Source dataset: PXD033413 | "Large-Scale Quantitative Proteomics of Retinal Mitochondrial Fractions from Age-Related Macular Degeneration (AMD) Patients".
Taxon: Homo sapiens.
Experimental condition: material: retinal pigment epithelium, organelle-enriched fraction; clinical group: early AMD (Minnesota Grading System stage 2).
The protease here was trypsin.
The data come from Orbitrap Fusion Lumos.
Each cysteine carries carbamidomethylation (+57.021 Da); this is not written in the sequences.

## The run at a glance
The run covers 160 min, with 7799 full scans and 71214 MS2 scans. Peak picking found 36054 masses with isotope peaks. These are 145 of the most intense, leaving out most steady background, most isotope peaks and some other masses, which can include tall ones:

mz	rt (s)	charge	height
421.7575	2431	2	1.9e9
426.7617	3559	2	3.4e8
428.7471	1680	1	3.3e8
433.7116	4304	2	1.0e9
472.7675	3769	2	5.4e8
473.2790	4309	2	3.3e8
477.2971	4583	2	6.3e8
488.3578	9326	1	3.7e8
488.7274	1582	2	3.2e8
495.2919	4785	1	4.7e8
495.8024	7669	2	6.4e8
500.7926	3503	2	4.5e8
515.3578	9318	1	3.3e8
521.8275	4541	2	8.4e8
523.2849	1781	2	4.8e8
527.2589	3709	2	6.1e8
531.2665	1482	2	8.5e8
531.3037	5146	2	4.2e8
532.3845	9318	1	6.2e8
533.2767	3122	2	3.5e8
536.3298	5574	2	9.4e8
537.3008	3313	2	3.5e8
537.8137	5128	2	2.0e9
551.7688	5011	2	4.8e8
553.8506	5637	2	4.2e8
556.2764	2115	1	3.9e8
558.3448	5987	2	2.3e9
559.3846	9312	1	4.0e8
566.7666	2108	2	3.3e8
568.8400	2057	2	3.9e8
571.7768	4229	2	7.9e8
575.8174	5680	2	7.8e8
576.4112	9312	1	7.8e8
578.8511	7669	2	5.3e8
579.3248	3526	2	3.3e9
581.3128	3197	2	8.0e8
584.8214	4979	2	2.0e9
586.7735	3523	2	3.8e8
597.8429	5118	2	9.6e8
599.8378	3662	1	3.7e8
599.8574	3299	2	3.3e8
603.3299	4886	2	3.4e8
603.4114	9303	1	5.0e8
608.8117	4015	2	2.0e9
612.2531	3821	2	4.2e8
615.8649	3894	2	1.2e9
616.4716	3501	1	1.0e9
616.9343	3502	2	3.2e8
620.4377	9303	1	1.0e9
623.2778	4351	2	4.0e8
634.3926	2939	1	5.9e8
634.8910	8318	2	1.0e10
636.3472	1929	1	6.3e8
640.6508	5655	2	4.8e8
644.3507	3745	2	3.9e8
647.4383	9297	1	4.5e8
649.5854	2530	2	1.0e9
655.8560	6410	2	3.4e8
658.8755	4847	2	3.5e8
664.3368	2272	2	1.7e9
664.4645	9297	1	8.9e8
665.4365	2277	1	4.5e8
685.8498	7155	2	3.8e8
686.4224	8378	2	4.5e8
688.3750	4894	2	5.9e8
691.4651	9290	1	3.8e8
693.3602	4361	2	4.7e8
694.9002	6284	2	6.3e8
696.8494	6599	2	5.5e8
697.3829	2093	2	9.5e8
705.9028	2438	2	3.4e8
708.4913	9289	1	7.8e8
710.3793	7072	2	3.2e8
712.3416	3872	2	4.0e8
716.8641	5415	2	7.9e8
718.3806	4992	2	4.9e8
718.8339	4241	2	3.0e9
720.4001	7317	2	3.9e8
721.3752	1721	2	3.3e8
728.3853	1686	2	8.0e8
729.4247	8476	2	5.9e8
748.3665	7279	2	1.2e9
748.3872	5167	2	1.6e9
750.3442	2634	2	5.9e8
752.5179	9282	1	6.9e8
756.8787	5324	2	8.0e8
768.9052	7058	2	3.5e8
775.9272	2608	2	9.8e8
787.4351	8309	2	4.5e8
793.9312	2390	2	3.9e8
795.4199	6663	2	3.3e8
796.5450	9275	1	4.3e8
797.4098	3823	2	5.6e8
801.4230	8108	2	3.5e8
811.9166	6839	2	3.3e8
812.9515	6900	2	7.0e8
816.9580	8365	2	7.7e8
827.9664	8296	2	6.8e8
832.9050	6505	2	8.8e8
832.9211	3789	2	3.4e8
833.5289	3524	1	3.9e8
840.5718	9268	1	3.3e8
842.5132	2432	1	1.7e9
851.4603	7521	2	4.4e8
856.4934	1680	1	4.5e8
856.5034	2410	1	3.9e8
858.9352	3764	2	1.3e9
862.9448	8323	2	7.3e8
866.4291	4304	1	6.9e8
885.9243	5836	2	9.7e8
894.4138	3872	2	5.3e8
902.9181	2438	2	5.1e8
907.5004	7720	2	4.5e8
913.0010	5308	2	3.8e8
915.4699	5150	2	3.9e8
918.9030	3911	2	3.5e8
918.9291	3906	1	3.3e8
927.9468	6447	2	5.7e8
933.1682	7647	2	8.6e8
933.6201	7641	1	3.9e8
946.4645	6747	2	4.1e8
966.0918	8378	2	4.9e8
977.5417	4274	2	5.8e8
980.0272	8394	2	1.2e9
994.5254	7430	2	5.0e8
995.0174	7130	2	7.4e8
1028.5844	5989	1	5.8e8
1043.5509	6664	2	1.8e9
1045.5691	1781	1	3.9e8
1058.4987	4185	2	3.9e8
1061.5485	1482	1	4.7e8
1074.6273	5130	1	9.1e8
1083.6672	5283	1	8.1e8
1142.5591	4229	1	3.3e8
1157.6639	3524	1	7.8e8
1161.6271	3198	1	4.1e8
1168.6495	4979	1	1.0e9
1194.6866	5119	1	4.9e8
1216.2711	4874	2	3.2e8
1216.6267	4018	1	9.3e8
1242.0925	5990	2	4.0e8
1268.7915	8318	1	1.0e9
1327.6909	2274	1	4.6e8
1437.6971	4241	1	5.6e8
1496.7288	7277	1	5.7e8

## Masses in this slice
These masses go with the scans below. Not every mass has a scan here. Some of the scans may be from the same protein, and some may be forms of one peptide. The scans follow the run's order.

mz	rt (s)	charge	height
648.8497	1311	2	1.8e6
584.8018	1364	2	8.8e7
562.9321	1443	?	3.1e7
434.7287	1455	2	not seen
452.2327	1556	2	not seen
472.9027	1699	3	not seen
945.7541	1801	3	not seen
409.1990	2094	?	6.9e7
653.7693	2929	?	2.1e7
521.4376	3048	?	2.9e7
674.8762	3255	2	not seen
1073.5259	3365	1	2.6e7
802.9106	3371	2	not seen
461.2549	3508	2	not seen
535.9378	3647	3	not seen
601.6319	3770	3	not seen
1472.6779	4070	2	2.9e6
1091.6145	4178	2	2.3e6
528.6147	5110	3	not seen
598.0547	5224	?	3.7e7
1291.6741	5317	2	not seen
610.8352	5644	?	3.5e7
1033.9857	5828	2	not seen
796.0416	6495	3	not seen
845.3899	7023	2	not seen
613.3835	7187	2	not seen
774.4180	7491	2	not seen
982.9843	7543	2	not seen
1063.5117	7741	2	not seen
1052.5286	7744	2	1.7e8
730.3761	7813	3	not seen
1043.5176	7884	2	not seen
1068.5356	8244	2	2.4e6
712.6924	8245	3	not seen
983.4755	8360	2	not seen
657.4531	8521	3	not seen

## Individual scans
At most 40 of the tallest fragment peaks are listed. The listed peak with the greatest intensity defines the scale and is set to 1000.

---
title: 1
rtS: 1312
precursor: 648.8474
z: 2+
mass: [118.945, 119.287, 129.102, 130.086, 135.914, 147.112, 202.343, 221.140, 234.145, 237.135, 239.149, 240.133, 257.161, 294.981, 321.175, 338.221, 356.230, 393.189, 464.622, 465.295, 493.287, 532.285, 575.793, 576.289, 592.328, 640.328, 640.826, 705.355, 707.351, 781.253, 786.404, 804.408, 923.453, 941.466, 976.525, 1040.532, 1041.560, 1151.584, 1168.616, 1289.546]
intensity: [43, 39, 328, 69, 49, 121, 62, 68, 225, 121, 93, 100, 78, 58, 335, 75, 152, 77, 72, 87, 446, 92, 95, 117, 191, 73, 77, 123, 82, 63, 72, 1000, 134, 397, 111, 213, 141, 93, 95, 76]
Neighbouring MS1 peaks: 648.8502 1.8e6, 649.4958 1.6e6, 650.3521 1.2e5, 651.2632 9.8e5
Possible peptides:
  KQVHPDTGISSK | 99%
From: Histone H2B type 1-D (H2BC5, P58876) (or a close relative)
Annotation: {"129.102": "y(1)-18", "130.086": "y(1)-17", "147.112": "y(1)", "234.145": "y(2)", "237.135": "internal VH", "239.149": "b(2)-18", "240.133": "b(2)-17", "257.161": "b(2)", "321.175": "y(3)", "338.221": "b(3)-18", "356.230": "b(3)", "465.295": "a(4)", "493.287": "b(4)", "532.285": "b(10)^2", "575.793": "b(11)^2", "576.289": "y(11)-17^2", "592.328": "y(6)", "640.328": "prec-17^2", "640.826": "prec-17^2 M+1", "705.355": "b(6)", "707.351": "y(7)", "786.404": "y(8)-18", "804.408": "y(8)", "923.453": "y(9)-18", "941.466": "y(9)", "976.525": "b(9)", "1040.532": "y(10)", "1151.584": "y(11)-17"}

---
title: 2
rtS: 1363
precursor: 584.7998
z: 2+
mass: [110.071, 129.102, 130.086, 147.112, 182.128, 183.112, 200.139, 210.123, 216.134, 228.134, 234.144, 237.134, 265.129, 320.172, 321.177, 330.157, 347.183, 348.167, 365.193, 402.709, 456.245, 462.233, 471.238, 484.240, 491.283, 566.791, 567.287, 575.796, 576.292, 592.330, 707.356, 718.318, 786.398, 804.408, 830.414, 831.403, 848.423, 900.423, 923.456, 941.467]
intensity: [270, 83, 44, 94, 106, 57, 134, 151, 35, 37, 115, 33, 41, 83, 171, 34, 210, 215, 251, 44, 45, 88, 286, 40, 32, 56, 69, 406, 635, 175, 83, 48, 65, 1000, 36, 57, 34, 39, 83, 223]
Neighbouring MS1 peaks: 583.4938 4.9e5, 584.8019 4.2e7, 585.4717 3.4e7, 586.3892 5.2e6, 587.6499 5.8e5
Compared with scan 1, this peptide measures about 128.10 Da lighter. Shared peaks include that scan's y(1), y(2), y(3), y(6), y(7), y(8) and y(9). Shifted by that mass: scan 1's b(3) to 228.134 (b(2) here), b(4) to 365.193 (b(3) here), b(9) to 848.423 (b(8) here).
Possible peptides:
  QVHPDTGISSK | 99%
From: Histone H2B type 1-D (H2BC5, P58876) (or a close relative)
Annotation: {"110.071": "immonium H", "129.102": "y(1)-18", "130.086": "y(1)-17", "147.112": "y(1)", "200.139": "a(2)", "210.123": "b(2)-18", "216.134": "y(2)-18", "228.134": "b(2)", "234.144": "y(2)", "237.134": "internal VH", "321.177": "y(3)", "347.183": "b(3)-18", "348.167": "b(3)-17", "365.193": "b(3)", "402.709": "y(8)^2", "462.233": "y(9)-18^2", "471.238": "y(9)^2", "484.240": "internal PDTGI", "491.283": "y(5)", "575.796": "prec-18^2", "576.292": "prec-17^2", "592.330": "y(6)", "707.356": "y(7)", "718.318": "b(7)-17", "786.398": "y(8)-18", "804.408": "y(8)", "830.414": "b(8)-18", "831.403": "b(8)-17", "848.423": "b(8)", "923.456": "y(9)-18", "941.467": "y(9)"}

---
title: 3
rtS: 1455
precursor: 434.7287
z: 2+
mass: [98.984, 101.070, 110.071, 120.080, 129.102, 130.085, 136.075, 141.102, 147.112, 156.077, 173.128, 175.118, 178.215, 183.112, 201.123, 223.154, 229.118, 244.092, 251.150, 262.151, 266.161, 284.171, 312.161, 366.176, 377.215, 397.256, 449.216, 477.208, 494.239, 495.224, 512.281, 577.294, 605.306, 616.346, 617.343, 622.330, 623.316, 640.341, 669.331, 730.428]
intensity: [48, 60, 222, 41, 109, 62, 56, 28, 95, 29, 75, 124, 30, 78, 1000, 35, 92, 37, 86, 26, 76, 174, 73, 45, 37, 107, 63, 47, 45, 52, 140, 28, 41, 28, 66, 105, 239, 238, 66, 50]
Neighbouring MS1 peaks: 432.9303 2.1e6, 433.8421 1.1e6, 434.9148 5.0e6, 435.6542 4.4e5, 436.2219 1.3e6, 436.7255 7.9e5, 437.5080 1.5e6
Possible peptides:
  DLQDLHK | 99%
From: Collectin-12 (COLEC12, Q5KU26)
Annotation: {"101.070": "immonium Q", "110.071": "immonium H", "129.102": "y(1)-18", "130.085": "y(1)-17", "147.112": "y(1)", "201.123": "a(2)", "223.154": "internal LH-28", "229.118": "b(2)", "244.092": "internal QD", "251.150": "internal LH", "266.161": "y(2)-18", "284.171": "y(2)", "312.161": "y(5)-17^2", "366.176": "internal DLH", "377.215": "y(6)^2", "397.256": "y(3)", "512.281": "y(4)", "622.330": "y(5)-18", "623.316": "y(5)-17", "640.341": "y(5)"}

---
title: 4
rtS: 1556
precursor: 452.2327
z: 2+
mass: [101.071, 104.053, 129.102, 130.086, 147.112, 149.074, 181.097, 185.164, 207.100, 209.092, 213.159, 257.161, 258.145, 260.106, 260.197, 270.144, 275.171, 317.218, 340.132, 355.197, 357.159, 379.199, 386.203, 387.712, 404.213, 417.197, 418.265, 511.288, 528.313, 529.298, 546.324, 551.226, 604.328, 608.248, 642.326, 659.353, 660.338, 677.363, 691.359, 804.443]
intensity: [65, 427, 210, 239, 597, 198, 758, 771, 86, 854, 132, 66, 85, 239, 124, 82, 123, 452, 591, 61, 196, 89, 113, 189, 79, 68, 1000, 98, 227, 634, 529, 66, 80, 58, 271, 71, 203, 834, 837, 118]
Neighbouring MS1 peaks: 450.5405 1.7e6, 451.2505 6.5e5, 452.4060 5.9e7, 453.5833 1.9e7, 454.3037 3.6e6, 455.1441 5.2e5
Possible peptides:
  EPMQTGIK | 99%
From: ATP synthase F(1) complex subunit alpha, mitochondrial (ATP5F1A, P25705)
Annotation: {"101.071": "immonium Q", "104.053": "immonium M", "129.102": "y(1)-18", "130.086": "y(1)-17", "147.112": "y(1)", "209.092": "b(2)-18", "260.106": "internal MQ", "260.197": "y(2)", "317.218": "y(3)", "340.132": "b(3)-18", "357.159": "internal PMQ", "379.199": "y(7)-17^2", "387.712": "y(7)^2", "418.265": "y(4)", "528.313": "y(5)-18", "529.298": "y(5)-17", "546.324": "y(5)", "659.353": "y(6)-18", "660.338": "y(6)-17", "677.363": "y(6)"}

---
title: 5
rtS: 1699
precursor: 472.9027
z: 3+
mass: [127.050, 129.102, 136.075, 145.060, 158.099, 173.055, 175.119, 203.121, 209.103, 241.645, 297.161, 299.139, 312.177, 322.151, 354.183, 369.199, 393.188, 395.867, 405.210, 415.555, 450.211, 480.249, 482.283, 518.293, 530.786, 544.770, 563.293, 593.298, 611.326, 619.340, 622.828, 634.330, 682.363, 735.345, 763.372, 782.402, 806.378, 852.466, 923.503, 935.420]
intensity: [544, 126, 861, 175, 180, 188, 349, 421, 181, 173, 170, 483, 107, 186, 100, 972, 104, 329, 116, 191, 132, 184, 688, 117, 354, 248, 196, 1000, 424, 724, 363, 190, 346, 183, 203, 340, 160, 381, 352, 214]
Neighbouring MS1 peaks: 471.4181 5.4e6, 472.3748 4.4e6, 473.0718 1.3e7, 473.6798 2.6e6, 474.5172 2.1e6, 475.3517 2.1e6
Possible peptides:
  GDP[Oxidation]AHAGLAELGHR | 75%
From: Pre-B-cell leukemia transcription factor-interacting protein 1 (PBXIP1, Q96AQ6), if the peptide is right
Annotation: {"145.060": "a(2)", "173.055": "b(2)", "175.119": "y(1)", "209.103": "internal AH", "241.645": "y(4)^2", "297.161": "y(5)-18^2", "312.177": "y(2)", "322.151": "internal P[Oxidation]AH", "369.199": "y(3)", "393.188": "internal P[Oxidation]AHA", "415.555": "y(12)^3", "450.211": "internal P[Oxidation]AHAG", "482.283": "y(4)", "530.786": "y(10)^2", "563.293": "internal P[Oxidation]AHAGL", "611.326": "y(5)", "622.828": "y(12)^2", "682.363": "y(6)", "735.345": "b(8)", "806.378": "b(9)", "852.466": "y(8)", "923.503": "y(9)", "935.420": "b(10)"}

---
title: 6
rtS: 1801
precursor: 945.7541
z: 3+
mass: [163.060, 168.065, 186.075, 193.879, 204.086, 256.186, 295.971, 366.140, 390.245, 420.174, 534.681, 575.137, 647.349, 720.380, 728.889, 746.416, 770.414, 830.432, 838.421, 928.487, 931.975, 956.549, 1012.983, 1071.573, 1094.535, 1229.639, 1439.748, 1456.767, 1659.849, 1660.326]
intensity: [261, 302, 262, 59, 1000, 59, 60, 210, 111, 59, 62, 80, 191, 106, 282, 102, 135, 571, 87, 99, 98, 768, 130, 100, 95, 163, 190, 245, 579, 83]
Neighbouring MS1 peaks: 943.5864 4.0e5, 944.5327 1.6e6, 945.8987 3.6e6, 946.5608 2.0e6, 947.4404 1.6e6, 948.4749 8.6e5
Possible peptides:
  LN[Glycan:HexNAc2Hex6]GTDPIVAADSKR | 90%
From: Prolow-density lipoprotein receptor-related protein 1 (LRP1, Q07954)
Annotation: {"168.065": "HexNAc-2H2O oxonium", "186.075": "HexNAc-H2O oxonium", "204.086": "HexNAc oxonium", "366.140": "HexHexNAc oxonium", "390.245": "y(3)", "647.349": "y(6)", "728.889": "Y0^2", "746.416": "y(7)", "830.432": "Y1^2", "931.975": "Y2^2", "956.549": "y(9)", "1012.983": "Y3^2", "1071.573": "y(10)", "1229.639": "y(12)", "1456.767": "Y0", "1659.849": "Y1"}

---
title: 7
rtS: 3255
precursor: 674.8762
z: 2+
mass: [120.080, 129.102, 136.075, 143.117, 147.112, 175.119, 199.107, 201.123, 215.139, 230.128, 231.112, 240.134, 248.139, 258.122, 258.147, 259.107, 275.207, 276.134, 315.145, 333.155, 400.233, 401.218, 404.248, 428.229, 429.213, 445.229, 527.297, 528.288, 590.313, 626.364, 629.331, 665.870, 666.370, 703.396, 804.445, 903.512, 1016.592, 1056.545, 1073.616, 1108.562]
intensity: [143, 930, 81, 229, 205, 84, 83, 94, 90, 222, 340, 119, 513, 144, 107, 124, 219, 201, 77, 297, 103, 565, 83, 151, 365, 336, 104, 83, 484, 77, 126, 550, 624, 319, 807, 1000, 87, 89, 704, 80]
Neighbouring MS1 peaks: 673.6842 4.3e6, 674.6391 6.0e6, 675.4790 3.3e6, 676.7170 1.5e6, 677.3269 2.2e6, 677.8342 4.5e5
Possible peptides:
  QFGIVTIGEEKK | 99%
From: Neuronal membrane glycoprotein M6-a (GPM6A, P51674)
Annotation: {"120.080": "immonium F", "129.102": "y(1)-18", "147.112": "y(1)", "201.123": "internal VT", "215.139": "internal TI", "248.139": "a(2)", "258.122": "b(2)-18", "259.107": "b(2)-17", "275.207": "y(2)", "276.134": "b(2)", "315.145": "b(3)-18", "333.155": "b(3)", "404.248": "y(3)", "428.229": "b(4)-18", "429.213": "b(4)-17", "527.297": "b(5)-18", "590.313": "y(5)", "629.331": "b(6)-17", "665.870": "prec-18^2", "666.370": "prec-18^2 M+1", "703.396": "y(6)", "804.445": "y(7)", "903.512": "y(8)", "1016.592": "y(9)", "1073.616": "y(10)"}

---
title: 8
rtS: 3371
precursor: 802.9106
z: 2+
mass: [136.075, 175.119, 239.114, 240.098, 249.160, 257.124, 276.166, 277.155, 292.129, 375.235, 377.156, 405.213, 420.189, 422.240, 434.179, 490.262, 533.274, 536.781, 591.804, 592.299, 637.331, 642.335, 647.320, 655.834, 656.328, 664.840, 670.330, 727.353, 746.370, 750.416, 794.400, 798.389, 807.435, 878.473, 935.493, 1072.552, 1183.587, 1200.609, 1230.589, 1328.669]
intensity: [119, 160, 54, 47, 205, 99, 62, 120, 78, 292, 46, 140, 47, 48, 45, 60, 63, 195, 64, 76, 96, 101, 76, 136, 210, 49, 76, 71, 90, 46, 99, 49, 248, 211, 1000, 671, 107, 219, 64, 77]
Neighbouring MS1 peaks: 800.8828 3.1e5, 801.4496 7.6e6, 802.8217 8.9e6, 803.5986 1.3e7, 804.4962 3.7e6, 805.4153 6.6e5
Possible peptides:
  LYQQHGAGLFDVTR | 99%
From: Tripeptidyl-peptidase 1 (TPP1, O14773)
Annotation: {"136.075": "immonium Y", "175.119": "y(1)", "249.160": "a(2)", "257.124": "internal QQ", "276.166": "y(2)", "277.155": "b(2)", "292.129": "internal YQ", "375.235": "y(3)", "405.213": "b(3)", "420.189": "internal YQQ", "490.262": "y(4)", "533.274": "b(4)", "536.781": "y(10)^2", "591.804": "y(11)-18^2", "592.299": "y(11)-17^2", "637.331": "y(5)", "642.335": "a(5)", "655.834": "y(12)-18^2", "656.328": "b(12)-18^2", "664.840": "y(12)^2", "670.330": "b(5)", "727.353": "b(6)", "746.370": "y(13)^2", "750.416": "y(6)", "794.400": "prec-17^2", "798.389": "b(7)", "807.435": "y(7)", "878.473": "y(8)", "935.493": "y(9)", "1072.552": "y(10)", "1183.587": "y(11)-17", "1200.609": "y(11)", "1230.589": "b(11)", "1328.669": "y(12)"}

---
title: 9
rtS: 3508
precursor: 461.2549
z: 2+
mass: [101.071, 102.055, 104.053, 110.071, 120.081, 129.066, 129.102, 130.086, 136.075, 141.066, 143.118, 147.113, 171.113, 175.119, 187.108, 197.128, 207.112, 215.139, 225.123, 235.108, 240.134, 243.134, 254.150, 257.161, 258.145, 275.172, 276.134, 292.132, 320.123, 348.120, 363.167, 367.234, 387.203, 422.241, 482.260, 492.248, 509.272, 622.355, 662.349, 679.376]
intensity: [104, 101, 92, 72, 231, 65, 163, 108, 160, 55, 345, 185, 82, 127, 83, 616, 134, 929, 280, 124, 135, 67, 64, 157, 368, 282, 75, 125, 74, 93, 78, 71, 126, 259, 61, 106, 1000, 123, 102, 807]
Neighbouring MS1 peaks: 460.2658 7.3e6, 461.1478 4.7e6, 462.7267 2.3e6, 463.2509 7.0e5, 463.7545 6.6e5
Possible peptides:
  ELGLSFQK | 99%
From: Protein PALS1 (PALS1, Q8N3R9)
Annotation: {"101.071": "immonium Q", "102.055": "a(1)", "120.081": "immonium F", "129.102": "y(1)-18", "130.086": "y(1)-17", "143.118": "internal LG-28", "147.113": "y(1)", "171.113": "internal LG", "207.112": "internal SF-28", "215.139": "a(2)", "225.123": "b(2)-18", "235.108": "internal SF", "243.134": "b(2)", "257.161": "y(2)-18", "258.145": "y(2)-17", "275.172": "y(2)", "276.134": "internal FQ", "363.167": "internal SFQ", "422.241": "y(3)", "482.260": "b(5)-18", "492.248": "y(4)-17", "509.272": "y(4)", "622.355": "y(5)", "662.349": "y(6)-17", "679.376": "y(6)"}

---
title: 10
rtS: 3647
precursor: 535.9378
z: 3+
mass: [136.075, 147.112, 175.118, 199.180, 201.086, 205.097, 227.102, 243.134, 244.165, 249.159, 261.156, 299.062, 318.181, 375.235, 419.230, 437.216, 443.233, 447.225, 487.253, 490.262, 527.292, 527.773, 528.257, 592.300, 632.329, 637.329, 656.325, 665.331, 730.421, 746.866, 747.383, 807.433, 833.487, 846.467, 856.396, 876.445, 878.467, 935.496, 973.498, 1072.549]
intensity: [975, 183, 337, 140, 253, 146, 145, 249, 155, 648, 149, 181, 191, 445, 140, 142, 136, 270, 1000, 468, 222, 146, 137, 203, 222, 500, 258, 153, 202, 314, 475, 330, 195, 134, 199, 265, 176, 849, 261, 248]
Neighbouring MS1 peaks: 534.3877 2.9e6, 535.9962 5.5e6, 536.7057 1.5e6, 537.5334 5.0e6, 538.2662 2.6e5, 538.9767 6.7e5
Compared with scan 8, this peptide measures about 0.98 Da heavier. The peaks in common include that scan's y(1), y(3), y(4), y(5), y(7), y(8), y(9) and y(10). Shifted by that mass, divided by the ion's charge: scan 8's y(12)^2 to 665.331, y(13)^2 to 746.866.
Possible peptides:
  LYQ[Deamidated]QHGAGLFDVTR | 50%
  LYQQ[Deamidated]HGAGLFDVTR | 45%
Too few site-determining ions to place the modification firmly.
From: Tripeptidyl-peptidase 1 (TPP1, O14773)
Annotation for the leading candidate: {"136.075": "immonium Y", "175.118": "y(1)", "249.159": "a(2)", "318.181": "internal GLF", "375.235": "y(3)", "490.262": "y(4)", "527.773": "y(10)-18^2", "592.300": "y(11)-17^2", "637.329": "y(5)", "656.325": "y(12)-18^2", "665.331": "y(12)^2", "746.866": "y(13)^2", "807.433": "y(7)", "856.396": "b(8)", "878.467": "y(8)", "935.496": "y(9)", "1072.549": "y(10)"}

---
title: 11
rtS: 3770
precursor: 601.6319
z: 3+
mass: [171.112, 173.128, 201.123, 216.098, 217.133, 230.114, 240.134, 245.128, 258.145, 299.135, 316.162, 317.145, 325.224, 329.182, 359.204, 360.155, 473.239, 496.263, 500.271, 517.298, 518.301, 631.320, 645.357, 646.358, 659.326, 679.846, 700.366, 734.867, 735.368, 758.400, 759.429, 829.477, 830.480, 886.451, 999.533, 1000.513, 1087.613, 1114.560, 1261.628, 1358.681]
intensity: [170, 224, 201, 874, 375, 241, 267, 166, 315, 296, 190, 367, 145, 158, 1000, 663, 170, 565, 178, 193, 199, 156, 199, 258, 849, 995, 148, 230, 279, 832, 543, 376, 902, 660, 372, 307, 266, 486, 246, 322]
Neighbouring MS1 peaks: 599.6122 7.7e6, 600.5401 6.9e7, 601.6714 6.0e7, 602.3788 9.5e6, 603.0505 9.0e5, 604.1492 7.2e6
Possible peptides:
  TNTQPFDLQVYHPSR | 99%
From: Prolow-density lipoprotein receptor-related protein 1 (LRP1, Q07954)
Annotation: {"216.098": "b(2)", "217.133": "internal PF-28", "230.114": "internal TQ", "245.128": "internal PF", "299.135": "b(3)-18", "317.145": "b(3)", "359.204": "y(3)", "360.155": "internal PFD", "473.239": "internal PFDL", "496.263": "y(4)", "500.271": "y(8)^2", "631.320": "y(10)^2", "659.326": "y(5)", "679.846": "y(11)^2", "700.366": "internal PFDLQV", "734.867": "y(12)-18^2", "735.368": "y(12)-17^2", "758.400": "y(6)", "886.451": "y(7)", "999.533": "y(8)", "1114.560": "y(9)", "1261.628": "y(10)", "1358.681": "y(11)"}

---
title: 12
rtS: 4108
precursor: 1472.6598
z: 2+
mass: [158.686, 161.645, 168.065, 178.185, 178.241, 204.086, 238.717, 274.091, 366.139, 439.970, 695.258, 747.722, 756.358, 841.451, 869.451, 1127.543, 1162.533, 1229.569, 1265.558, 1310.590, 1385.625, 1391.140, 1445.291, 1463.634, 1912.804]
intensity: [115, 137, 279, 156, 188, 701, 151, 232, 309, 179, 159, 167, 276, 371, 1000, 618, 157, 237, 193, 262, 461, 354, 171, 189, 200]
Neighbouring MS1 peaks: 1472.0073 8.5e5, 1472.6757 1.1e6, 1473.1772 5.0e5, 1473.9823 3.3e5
Possible peptides: no confident match

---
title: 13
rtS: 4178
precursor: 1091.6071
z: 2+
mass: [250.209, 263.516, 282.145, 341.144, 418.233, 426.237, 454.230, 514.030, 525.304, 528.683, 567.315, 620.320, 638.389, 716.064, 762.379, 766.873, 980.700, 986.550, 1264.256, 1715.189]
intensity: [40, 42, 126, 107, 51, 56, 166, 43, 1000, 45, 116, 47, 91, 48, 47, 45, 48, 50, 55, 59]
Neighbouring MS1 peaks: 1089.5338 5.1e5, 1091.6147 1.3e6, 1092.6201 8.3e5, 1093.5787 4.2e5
Possible peptides:
  TIPNVIISHRYKAQDTPAR selected as M+2 | 40%
From: Transformation/transcription domain-associated protein (TRRAP, Q9Y4A5), if the peptide is right
Annotation: {"426.237": "b(4)", "525.304": "b(5)", "638.389": "b(6)"}

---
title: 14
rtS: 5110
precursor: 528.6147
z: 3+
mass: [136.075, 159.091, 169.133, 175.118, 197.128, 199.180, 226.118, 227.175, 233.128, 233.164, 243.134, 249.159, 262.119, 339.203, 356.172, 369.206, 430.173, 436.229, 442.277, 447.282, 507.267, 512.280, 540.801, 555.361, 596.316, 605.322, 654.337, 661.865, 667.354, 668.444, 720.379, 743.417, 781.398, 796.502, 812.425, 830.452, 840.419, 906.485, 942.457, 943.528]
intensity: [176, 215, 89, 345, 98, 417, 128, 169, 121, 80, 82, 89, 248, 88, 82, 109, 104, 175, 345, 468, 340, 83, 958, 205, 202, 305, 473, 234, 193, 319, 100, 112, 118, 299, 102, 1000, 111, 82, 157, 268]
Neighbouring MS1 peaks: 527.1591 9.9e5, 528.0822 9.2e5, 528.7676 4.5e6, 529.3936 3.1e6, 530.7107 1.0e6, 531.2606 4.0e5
Possible peptides:
  GGFLEPVFPPRPDR | 90%
From: Polyprenol dehydrogenase (DHRSX, Q8N5I4)
Annotation: {"175.118": "y(1)", "262.119": "b(3)", "369.206": "y(6)^2", "540.801": "y(9)^2", "596.316": "y(10)-18^2", "605.322": "y(10)^2", "661.865": "y(11)^2", "720.379": "y(6)-17"}
Probable second peptide in the scan: GGTWFAGFGR/2 at m/z 528.26, with y(4) 436.229, y(5) 507.267, y(6) 654.337, y(7) 840.419

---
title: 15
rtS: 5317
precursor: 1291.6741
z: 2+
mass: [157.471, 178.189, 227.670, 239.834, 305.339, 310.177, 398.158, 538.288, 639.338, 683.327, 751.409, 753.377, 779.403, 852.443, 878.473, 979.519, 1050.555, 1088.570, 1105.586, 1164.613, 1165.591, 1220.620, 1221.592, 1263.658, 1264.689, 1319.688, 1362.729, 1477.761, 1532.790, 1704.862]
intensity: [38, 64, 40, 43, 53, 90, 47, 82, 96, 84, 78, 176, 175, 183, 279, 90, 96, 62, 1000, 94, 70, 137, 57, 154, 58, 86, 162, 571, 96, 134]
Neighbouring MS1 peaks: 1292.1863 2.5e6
Possible peptides: unassigned

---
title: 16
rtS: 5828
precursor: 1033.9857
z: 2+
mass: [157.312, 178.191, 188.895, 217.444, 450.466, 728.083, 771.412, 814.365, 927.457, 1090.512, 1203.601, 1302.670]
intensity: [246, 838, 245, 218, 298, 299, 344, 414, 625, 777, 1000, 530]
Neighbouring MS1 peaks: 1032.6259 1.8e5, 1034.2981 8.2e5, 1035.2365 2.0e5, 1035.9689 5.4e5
Possible peptides:
  AEGSEYQVLYIAD[Dehydrated]DNEIR | 15%
  AEGSEYQVLYIADD[Dehydrated]NEIR | 15%
Too few site-determining ions to place the modification firmly.
From: Prolow-density lipoprotein receptor-related protein 1 (LRP1, Q07954), if the peptide is right
Annotation for the leading candidate: {"814.365": "y(7)", "927.457": "y(8)", "1090.512": "y(9)", "1203.601": "y(10)", "1302.670": "y(11)"}

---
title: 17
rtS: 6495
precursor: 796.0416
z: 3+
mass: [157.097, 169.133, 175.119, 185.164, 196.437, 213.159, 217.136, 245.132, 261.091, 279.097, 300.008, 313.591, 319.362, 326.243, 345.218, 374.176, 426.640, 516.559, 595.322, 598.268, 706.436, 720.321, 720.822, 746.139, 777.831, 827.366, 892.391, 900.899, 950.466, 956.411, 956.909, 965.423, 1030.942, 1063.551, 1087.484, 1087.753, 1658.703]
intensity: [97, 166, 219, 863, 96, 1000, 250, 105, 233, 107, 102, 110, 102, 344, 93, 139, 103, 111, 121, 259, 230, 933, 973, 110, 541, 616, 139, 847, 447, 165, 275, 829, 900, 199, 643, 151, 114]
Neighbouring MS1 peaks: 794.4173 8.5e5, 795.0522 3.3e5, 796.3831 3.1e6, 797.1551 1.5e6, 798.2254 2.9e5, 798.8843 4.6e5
Possible peptides:
  VLLMEFVDGGQVNDRDYMER | 90%
From: AarF domain-containing protein kinase 1 (ADCK1, Q86TW2)
Annotation: {"175.119": "y(1)", "185.164": "a(2)", "213.159": "b(2)", "217.136": "internal LM-28", "245.132": "internal LM", "261.091": "internal ME", "279.097": "internal DY", "326.243": "b(3)", "374.176": "internal LME", "598.268": "y(4)", "720.321": "y(12)^2", "720.822": "y(12)^2 M+1", "777.831": "y(13)^2", "827.366": "y(14)^2", "892.391": "y(15)-17^2", "900.899": "y(15)^2", "956.411": "y(16)-18^2", "956.909": "y(16)-17^2", "965.423": "y(16)^2", "1030.942": "y(17)^2", "1087.484": "y(18)^2"}

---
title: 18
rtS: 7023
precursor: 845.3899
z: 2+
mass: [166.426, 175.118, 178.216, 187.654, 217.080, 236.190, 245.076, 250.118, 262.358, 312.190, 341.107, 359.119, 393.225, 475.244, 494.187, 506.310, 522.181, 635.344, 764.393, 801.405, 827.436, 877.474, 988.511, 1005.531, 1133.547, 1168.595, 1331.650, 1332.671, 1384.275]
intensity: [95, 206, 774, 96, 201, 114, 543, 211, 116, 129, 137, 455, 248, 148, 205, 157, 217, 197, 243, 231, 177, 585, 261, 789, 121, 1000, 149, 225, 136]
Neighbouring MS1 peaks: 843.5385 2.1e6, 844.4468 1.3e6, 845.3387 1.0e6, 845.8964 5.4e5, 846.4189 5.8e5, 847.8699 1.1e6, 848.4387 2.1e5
Possible peptides:
  DENYYQLEELAFR | 99%
From: Microtubule-actin cross-linking factor 1, isoforms 1/2/3/4/5 (MACF1, Q9UPN3)
Annotation: {"175.118": "y(1)", "217.080": "a(2)", "245.076": "b(2)", "341.107": "b(3)-18", "359.119": "b(3)", "393.225": "y(3)", "494.187": "a(4)", "506.310": "y(4)", "522.181": "b(4)", "635.344": "y(5)", "764.393": "y(6)", "877.474": "y(7)", "988.511": "y(8)-17", "1005.531": "y(8)", "1168.595": "y(9)", "1331.650": "y(10)"}

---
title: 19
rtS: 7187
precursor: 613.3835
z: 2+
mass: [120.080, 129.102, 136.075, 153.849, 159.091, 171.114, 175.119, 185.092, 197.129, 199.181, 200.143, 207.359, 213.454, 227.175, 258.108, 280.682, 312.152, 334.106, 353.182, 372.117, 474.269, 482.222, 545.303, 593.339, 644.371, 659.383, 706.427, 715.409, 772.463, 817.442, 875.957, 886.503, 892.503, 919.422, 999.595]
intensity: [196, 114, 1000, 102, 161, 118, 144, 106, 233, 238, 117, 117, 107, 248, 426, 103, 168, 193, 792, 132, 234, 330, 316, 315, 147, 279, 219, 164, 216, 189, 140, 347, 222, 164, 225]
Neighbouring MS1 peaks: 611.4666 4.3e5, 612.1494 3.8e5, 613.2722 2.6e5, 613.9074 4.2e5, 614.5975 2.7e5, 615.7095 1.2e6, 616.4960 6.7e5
Possible peptides:
  LLLNLISQVGR | 99%
From: Transformation/transcription domain-associated protein (TRRAP, Q9Y4A5)
Annotation: {"175.119": "y(1)", "199.181": "a(2)", "227.175": "b(2)", "659.383": "y(6)", "772.463": "y(7)", "886.503": "y(8)", "999.595": "y(9)"}

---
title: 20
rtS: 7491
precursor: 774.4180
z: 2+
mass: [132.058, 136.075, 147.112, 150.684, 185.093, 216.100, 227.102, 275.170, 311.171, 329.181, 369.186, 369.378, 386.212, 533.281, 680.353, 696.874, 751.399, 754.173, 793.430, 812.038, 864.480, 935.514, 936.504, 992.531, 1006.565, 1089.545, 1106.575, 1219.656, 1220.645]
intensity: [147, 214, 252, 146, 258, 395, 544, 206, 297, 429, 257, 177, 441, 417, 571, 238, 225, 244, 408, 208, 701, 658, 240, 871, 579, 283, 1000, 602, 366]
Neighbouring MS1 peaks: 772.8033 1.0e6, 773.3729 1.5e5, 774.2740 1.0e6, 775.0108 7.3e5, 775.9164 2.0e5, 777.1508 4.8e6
Possible peptides:
  NTLLNGAAIFFPNR | 99%
From: Zinc finger ZZ-type and EF-hand domain-containing protein 1 (ZZEF1, O43149)
Annotation: {"216.100": "b(2)", "311.171": "b(3)-18", "329.181": "b(3)", "369.186": "y(3)-17", "386.212": "y(3)", "533.281": "y(4)", "680.353": "y(5)", "793.430": "y(6)", "864.480": "y(7)", "935.514": "y(8)", "992.531": "y(9)", "1089.545": "y(10)-17", "1106.575": "y(10)", "1219.656": "y(11)"}

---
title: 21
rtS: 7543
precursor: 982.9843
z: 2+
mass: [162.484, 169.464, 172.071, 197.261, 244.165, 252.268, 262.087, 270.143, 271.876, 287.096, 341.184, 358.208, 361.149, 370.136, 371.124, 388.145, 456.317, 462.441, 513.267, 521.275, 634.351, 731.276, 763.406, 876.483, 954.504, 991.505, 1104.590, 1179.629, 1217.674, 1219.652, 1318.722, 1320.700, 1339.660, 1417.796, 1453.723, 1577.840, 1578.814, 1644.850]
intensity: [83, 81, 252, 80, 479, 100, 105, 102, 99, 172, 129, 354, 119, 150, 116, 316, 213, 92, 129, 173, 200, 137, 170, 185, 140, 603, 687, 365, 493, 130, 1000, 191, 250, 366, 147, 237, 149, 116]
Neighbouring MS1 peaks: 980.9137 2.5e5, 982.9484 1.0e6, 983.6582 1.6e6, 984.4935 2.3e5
Possible peptides:
  NGDTCVTLLDLELYNPK | 99%
From: Prolow-density lipoprotein receptor-related protein 1 (LRP1, Q07954)
Annotation: {"172.071": "b(2)", "244.165": "y(2)", "262.087": "internal TC", "287.096": "b(3)", "341.184": "y(3)-17", "358.208": "y(3)", "370.136": "b(4)-18", "371.124": "b(4)-17", "388.145": "b(4)", "521.275": "y(4)", "634.351": "y(5)", "731.276": "b(7)-17", "763.406": "y(6)", "876.483": "y(7)", "991.505": "y(8)", "1104.590": "y(9)", "1217.674": "y(10)", "1318.722": "y(11)", "1417.796": "y(12)", "1577.840": "y(13)"}

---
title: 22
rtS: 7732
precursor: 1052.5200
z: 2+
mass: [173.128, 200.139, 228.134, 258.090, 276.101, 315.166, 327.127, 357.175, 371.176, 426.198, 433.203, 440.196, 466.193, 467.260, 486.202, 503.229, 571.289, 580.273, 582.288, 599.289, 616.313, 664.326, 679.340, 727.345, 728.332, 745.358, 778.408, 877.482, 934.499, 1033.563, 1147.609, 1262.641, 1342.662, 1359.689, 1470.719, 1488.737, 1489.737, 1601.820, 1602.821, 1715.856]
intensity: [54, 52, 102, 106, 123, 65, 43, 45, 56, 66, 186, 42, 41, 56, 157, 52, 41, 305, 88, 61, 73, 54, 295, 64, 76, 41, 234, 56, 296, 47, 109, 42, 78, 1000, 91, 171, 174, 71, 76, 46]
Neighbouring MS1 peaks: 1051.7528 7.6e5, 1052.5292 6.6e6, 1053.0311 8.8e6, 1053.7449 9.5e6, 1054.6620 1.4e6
Possible peptides:
  GMSLNLEPDNVGVVVFGNDK | 99%
From: ATP synthase F(1) complex subunit alpha, mitochondrial (ATP5F1A, P25705)
Annotation: {"200.139": "internal LN-28", "228.134": "internal LN", "258.090": "b(3)-18", "276.101": "b(3)", "315.166": "internal SLN", "327.127": "internal PDN", "357.175": "internal NLE", "371.176": "b(4)-18", "426.198": "internal PDNV", "433.203": "y(4)", "486.202": "b(5)-17", "503.229": "b(5)", "580.273": "y(5)", "582.288": "internal PDNVGV", "599.289": "b(6)-17", "616.313": "b(6)", "679.340": "y(6)", "727.345": "b(7)-18", "728.332": "b(7)-17", "745.358": "b(7)", "778.408": "y(7)", "877.482": "y(8)", "934.499": "y(9)", "1033.563": "y(10)", "1147.609": "y(11)", "1262.641": "y(12)", "1342.662": "y(13)-17", "1359.689": "y(13)", "1470.719": "y(14)-18", "1488.737": "y(14)", "1489.737": "y(14) M+1", "1601.820": "y(15)", "1602.821": "y(15) M+1", "1715.856": "y(16)"}

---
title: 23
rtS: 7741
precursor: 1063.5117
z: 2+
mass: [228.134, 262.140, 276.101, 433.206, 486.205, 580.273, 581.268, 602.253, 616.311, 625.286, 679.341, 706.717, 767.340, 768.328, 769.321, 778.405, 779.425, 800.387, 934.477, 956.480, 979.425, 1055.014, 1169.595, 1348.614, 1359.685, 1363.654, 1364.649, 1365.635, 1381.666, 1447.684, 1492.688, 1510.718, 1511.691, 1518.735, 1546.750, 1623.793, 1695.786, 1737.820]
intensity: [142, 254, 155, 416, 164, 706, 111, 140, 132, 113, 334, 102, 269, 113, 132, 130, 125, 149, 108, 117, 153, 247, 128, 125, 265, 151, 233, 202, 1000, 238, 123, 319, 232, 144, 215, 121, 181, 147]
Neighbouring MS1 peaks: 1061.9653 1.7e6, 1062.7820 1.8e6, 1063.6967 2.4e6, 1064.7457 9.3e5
Compared with scan 22, the neutral mass is about 21.98 Da heavier. Shared peaks include that scan's b(3), b(6), y(4), y(5), y(6), y(7) and y(13). Moved by the same mass: that scan's b(7) to 767.340, y(14) to 1510.718, y(15) to 1623.793, y(16) to 1737.820.
Possible peptides:
  GMSLNLEPDNVGVVVFGNDK with a sodium ion in place of a proton (+21.982 Da); the site is not settled | 90%
From: ATP synthase F(1) complex subunit alpha, mitochondrial (ATP5F1A, P25705)
Annotation: {"228.134": "internal LN", "262.140": "y(2)", "276.101": "b(3)", "433.206": "y(4)", "486.205": "b(5)-17", "580.273": "y(5)", "616.311": "b(6)", "679.341": "y(6)", "767.340": "b(7)", "778.405": "y(7)", "979.425": "b(9)", "1055.014": "prec-17^2", "1348.614": "b(13)", "1359.685": "y(13)", "1447.684": "b(14)", "1492.688": "y(14)-18", "1510.718": "y(14)", "1546.750": "b(15)", "1623.793": "y(15)", "1737.820": "y(16)"}

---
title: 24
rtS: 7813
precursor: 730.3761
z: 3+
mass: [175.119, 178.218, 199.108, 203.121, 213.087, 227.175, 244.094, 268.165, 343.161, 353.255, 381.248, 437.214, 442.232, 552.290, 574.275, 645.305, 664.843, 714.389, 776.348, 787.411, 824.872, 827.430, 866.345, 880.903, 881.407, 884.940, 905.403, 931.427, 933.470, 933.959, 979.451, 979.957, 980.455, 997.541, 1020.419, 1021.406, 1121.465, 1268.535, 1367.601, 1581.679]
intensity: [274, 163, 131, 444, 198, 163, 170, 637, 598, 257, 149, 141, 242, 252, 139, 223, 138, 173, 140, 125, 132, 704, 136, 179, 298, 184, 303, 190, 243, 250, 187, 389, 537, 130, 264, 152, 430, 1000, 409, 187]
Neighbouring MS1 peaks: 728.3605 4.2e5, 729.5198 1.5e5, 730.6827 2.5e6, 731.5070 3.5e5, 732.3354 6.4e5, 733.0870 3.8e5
Possible peptides:
  [Gln->pyro-Glu]-QVLPDPEVLEAVGDRQDGLR | 90%
From: Pre-B-cell leukemia transcription factor-interacting protein 1 (PBXIP1, Q96AQ6)
Annotation: {"175.119": "y(1)", "664.843": "y(12)^2", "714.389": "y(13)^2", "827.430": "y(15)^2", "884.940": "y(16)^2", "933.470": "y(17)^2"}
Probable second peptide in the scan: GPLLVQDVVFTDEMAHFDR/3 at m/z 730.36, with b(3) 268.165, b(4) 381.248, y(3) 437.214, y(4) 574.275, y(5) 645.305, y(6) 776.348, y(8) 1020.419, y(9) 1121.465, y(10) 1268.535, y(11) 1367.601

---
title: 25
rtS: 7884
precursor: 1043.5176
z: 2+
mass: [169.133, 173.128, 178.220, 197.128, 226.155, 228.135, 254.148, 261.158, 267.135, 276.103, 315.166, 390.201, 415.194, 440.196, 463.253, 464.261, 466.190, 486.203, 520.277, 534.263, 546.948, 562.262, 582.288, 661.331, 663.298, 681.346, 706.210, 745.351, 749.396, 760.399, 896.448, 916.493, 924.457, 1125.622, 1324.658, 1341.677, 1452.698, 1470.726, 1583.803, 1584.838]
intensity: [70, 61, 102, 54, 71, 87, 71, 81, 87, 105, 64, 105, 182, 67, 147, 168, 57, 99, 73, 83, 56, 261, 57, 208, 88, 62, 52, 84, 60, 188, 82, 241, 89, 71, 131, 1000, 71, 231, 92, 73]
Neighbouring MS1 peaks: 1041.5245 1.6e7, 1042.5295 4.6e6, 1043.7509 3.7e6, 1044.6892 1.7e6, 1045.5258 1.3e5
Possible peptides:
  GMSLNLEPDNVGVVVFGND[Dehydrated]K | 40%
From: ATP synthase F(1) complex subunit alpha, mitochondrial (ATP5F1A, P25705), if the peptide is right
Annotation: {"228.135": "internal LN", "276.103": "b(3)", "315.166": "internal SLN", "415.194": "y(4)", "486.203": "b(5)-17", "562.262": "y(5)", "582.288": "internal PDNVGV", "661.331": "y(6)", "745.351": "b(7)", "760.399": "y(7)", "916.493": "y(9)", "1324.658": "y(13)-17", "1341.677": "y(13)", "1452.698": "y(14)-18", "1470.726": "y(14)", "1583.803": "y(15)"}

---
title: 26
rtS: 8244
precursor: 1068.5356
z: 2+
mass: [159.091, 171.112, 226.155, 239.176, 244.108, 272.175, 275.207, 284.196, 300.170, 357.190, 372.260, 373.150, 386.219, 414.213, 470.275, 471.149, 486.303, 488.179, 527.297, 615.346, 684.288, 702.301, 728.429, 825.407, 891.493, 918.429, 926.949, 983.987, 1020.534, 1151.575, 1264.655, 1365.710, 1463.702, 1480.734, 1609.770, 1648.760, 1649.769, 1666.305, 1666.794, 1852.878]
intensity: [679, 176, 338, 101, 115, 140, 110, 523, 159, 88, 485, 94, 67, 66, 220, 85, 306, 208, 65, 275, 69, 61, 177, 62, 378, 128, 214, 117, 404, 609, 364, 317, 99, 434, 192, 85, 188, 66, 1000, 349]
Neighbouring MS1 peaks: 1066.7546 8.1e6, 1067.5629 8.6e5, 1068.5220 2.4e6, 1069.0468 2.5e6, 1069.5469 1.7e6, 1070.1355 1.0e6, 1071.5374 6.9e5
Possible peptides:
  GIIWGEDTLMEYLENPKK | 99%
From: Cytochrome c (CYCS, P99999)
Annotation: {"159.091": "immonium W", "171.112": "b(2)", "226.155": "internal PK", "244.108": "internal WG", "272.175": "internal IW-28", "275.207": "y(2)", "284.196": "b(3)", "300.170": "internal IW", "357.190": "internal IWG", "372.260": "y(3)", "373.150": "internal WGE", "470.275": "b(4)", "486.303": "y(4)", "488.179": "internal WGED", "527.297": "b(5)", "615.346": "y(5)", "728.429": "y(6)", "891.493": "y(7)", "918.429": "y(15)-17^2", "926.949": "y(15)^2", "1020.534": "y(8)", "1151.575": "y(9)", "1264.655": "y(10)", "1365.710": "y(11)", "1463.702": "y(12)-17", "1480.734": "y(12)", "1609.770": "y(13)", "1649.769": "y(14)-17", "1666.794": "y(14)", "1852.878": "y(15)"}

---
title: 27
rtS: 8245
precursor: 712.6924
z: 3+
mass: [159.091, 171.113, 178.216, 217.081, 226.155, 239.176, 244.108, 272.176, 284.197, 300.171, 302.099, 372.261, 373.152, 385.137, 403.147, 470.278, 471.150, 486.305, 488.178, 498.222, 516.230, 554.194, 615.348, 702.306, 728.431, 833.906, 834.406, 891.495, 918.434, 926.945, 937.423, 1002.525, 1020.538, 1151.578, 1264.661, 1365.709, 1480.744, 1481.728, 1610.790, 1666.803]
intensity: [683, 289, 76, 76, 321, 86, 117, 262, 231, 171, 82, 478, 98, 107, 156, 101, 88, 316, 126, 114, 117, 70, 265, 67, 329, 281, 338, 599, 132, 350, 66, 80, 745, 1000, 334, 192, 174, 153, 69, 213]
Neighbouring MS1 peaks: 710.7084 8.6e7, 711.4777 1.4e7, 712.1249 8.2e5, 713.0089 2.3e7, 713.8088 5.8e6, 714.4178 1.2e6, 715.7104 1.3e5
The same neutral mass as scan 26, in a different charge state and at about the same time. Recurring here: that scan's y(7), y(8), y(9), y(10), y(11), y(12), y(14) and y(15)^2.
Possible peptides:
  GIIWGEDTLMEYLENPKK | 99%
From: Cytochrome c (CYCS, P99999)
Annotation: {"159.091": "immonium W", "171.113": "b(2)", "217.081": "internal DT", "226.155": "internal PK", "244.108": "internal WG", "272.176": "internal IW-28", "284.197": "b(3)", "300.171": "internal IW", "302.099": "internal GED", "372.261": "y(3)", "373.152": "internal WGE", "403.147": "internal GEDT", "470.278": "b(4)", "486.305": "y(4)", "488.178": "internal WGED", "615.348": "y(5)", "728.431": "y(6)", "833.906": "y(14)^2", "834.406": "y(14)^2 M+1", "891.495": "y(7)", "918.434": "y(15)-17^2", "926.945": "y(15)^2", "1002.525": "y(8)-18", "1020.538": "y(8)", "1151.578": "y(9)", "1264.661": "y(10)", "1365.709": "y(11)", "1480.744": "y(12)", "1666.803": "y(14)"}

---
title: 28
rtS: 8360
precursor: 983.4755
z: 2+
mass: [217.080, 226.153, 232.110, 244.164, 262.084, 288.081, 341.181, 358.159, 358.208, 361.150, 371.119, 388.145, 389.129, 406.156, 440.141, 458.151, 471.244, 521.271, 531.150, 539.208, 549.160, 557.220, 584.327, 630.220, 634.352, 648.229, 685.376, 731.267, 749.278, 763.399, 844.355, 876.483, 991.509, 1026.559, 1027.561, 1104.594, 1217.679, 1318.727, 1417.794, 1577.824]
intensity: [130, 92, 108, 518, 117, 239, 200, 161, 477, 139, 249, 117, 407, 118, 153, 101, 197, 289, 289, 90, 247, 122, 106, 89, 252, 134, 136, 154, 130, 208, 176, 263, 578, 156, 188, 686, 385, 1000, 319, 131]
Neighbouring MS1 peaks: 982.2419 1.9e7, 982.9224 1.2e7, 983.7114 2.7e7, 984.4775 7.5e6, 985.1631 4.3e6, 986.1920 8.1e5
Relative to scan 21, this peptide measures about 0.98 Da heavier. Recurring here: scan 21's y(6), y(7), y(8), y(9), y(10), y(11), y(12) and y(13). Shifted by that mass: scan 21's b(3) to 288.081, b(4) to 389.129.
Possible peptides:
  N[Deamidated]GDTCVTLLDLELYNPK | 99%
From: Prolow-density lipoprotein receptor-related protein 1 (LRP1, Q07954)
Annotation: {"217.080": "internal DT", "226.153": "y(2)-18", "244.164": "y(2)", "262.084": "internal TC", "288.081": "b(3)", "341.181": "y(3)-17", "358.159": "internal DLE", "358.208": "y(3)", "371.119": "b(4)-18", "389.129": "b(4)", "471.244": "internal LDLE", "521.271": "y(4)", "531.150": "b(5)-18", "549.160": "b(5)", "630.220": "b(6)-18", "634.352": "y(5)", "648.229": "b(6)", "731.267": "b(7)-18", "749.278": "b(7)", "763.399": "y(6)", "844.355": "b(8)-18", "876.483": "y(7)", "991.509": "y(8)", "1104.594": "y(9)", "1217.679": "y(10)", "1318.727": "y(11)", "1417.794": "y(12)", "1577.824": "y(13)"}

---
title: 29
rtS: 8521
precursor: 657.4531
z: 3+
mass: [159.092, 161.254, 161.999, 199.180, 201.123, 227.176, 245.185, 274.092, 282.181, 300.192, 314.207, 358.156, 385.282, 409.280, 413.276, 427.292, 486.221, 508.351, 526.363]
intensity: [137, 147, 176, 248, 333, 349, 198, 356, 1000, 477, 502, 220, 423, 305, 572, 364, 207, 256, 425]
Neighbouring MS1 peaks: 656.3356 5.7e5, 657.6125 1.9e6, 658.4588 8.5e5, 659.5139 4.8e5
Possible peptides: unidentified

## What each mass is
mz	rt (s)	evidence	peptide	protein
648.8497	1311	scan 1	KQVHPDTGISSK	H2BC5 (or a close relative)
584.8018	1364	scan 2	QVHPDTGISSK	H2BC5 (or a close relative)
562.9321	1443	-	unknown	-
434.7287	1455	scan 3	DLQDLHK	COLEC12
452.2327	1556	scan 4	EPMQTGIK	ATP5F1A
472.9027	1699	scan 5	GDP[Oxidation]AHAGLAELGHR (uncertain)	PBXIP1, if the peptide is right
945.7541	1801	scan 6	LN[Glycan:HexNAc2Hex6]GTDPIVAADSKR	LRP1
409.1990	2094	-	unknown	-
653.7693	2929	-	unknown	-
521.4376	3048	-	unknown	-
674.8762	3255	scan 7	QFGIVTIGEEKK	GPM6A
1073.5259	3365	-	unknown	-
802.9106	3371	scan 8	LYQQHGAGLFDVTR	TPP1
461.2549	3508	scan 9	ELGLSFQK	PALS1
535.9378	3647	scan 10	LYQ[Deamidated]QHGAGLFDVTR (site uncertain)	TPP1
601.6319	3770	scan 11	TNTQPFDLQVYHPSR	LRP1
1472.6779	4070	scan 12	unknown	-
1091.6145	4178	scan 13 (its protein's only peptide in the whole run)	TIPNVIISHRYKAQDTPAR selected as M+2 (only a guess)	TRRAP, if the peptide is right (rests on one peptide)
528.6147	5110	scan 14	GGFLEPVFPPRPDR	DHRSX
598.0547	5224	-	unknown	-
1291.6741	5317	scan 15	unknown	-
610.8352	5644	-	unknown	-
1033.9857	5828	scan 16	AEGSEYQVLYIAD[Dehydrated]DNEIR (only a guess)	LRP1, if the peptide is right
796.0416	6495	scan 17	VLLMEFVDGGQVNDRDYMER	ADCK1
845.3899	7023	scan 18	DENYYQLEELAFR	MACF1
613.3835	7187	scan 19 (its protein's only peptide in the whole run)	LLLNLISQVGR	TRRAP (rests on one peptide)
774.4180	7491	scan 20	NTLLNGAAIFFPNR	ZZEF1
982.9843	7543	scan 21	NGDTCVTLLDLELYNPK	LRP1
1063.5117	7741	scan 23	GMSLNLEPDNVGVVVFGNDK and a sodium ion in place of a proton (+21.982 Da), position not fixed by the fragments	ATP5F1A
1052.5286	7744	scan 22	GMSLNLEPDNVGVVVFGNDK	ATP5F1A
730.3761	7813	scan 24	[Gln->pyro-Glu]-QVLPDPEVLEAVGDRQDGLR	PBXIP1
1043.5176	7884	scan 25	GMSLNLEPDNVGVVVFGND[Dehydrated]K (only a guess)	ATP5F1A, if the peptide is right
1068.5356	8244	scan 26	GIIWGEDTLMEYLENPKK	CYCS
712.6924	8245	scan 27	GIIWGEDTLMEYLENPKK	CYCS
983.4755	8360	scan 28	N[Deamidated]GDTCVTLLDLELYNPK	LRP1
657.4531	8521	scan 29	unknown	-

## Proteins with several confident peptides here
- Scans 1 and 2: 2 peptides of Histone H2B type 1-D (H2BC5, P58876). These scans cover residues 47-58 of its 126 residues. Each could also come from a close relative.
- Scans 4, 22 and 23: 2 peptides of ATP synthase F(1) complex subunit alpha, mitochondrial (ATP5F1A, P25705). These scans cover residues 104-123 and 187-194 of its 553 residues. Scan 25 may belong here too.
- Scans 6, 11, 21 and 28: 3 peptides of Prolow-density lipoprotein receptor-related protein 1 (LRP1, Q07954). These scans cover residues 310-326, 1518-1532 and 4074-4087 of its 4544 residues. Scan 16 may belong here too.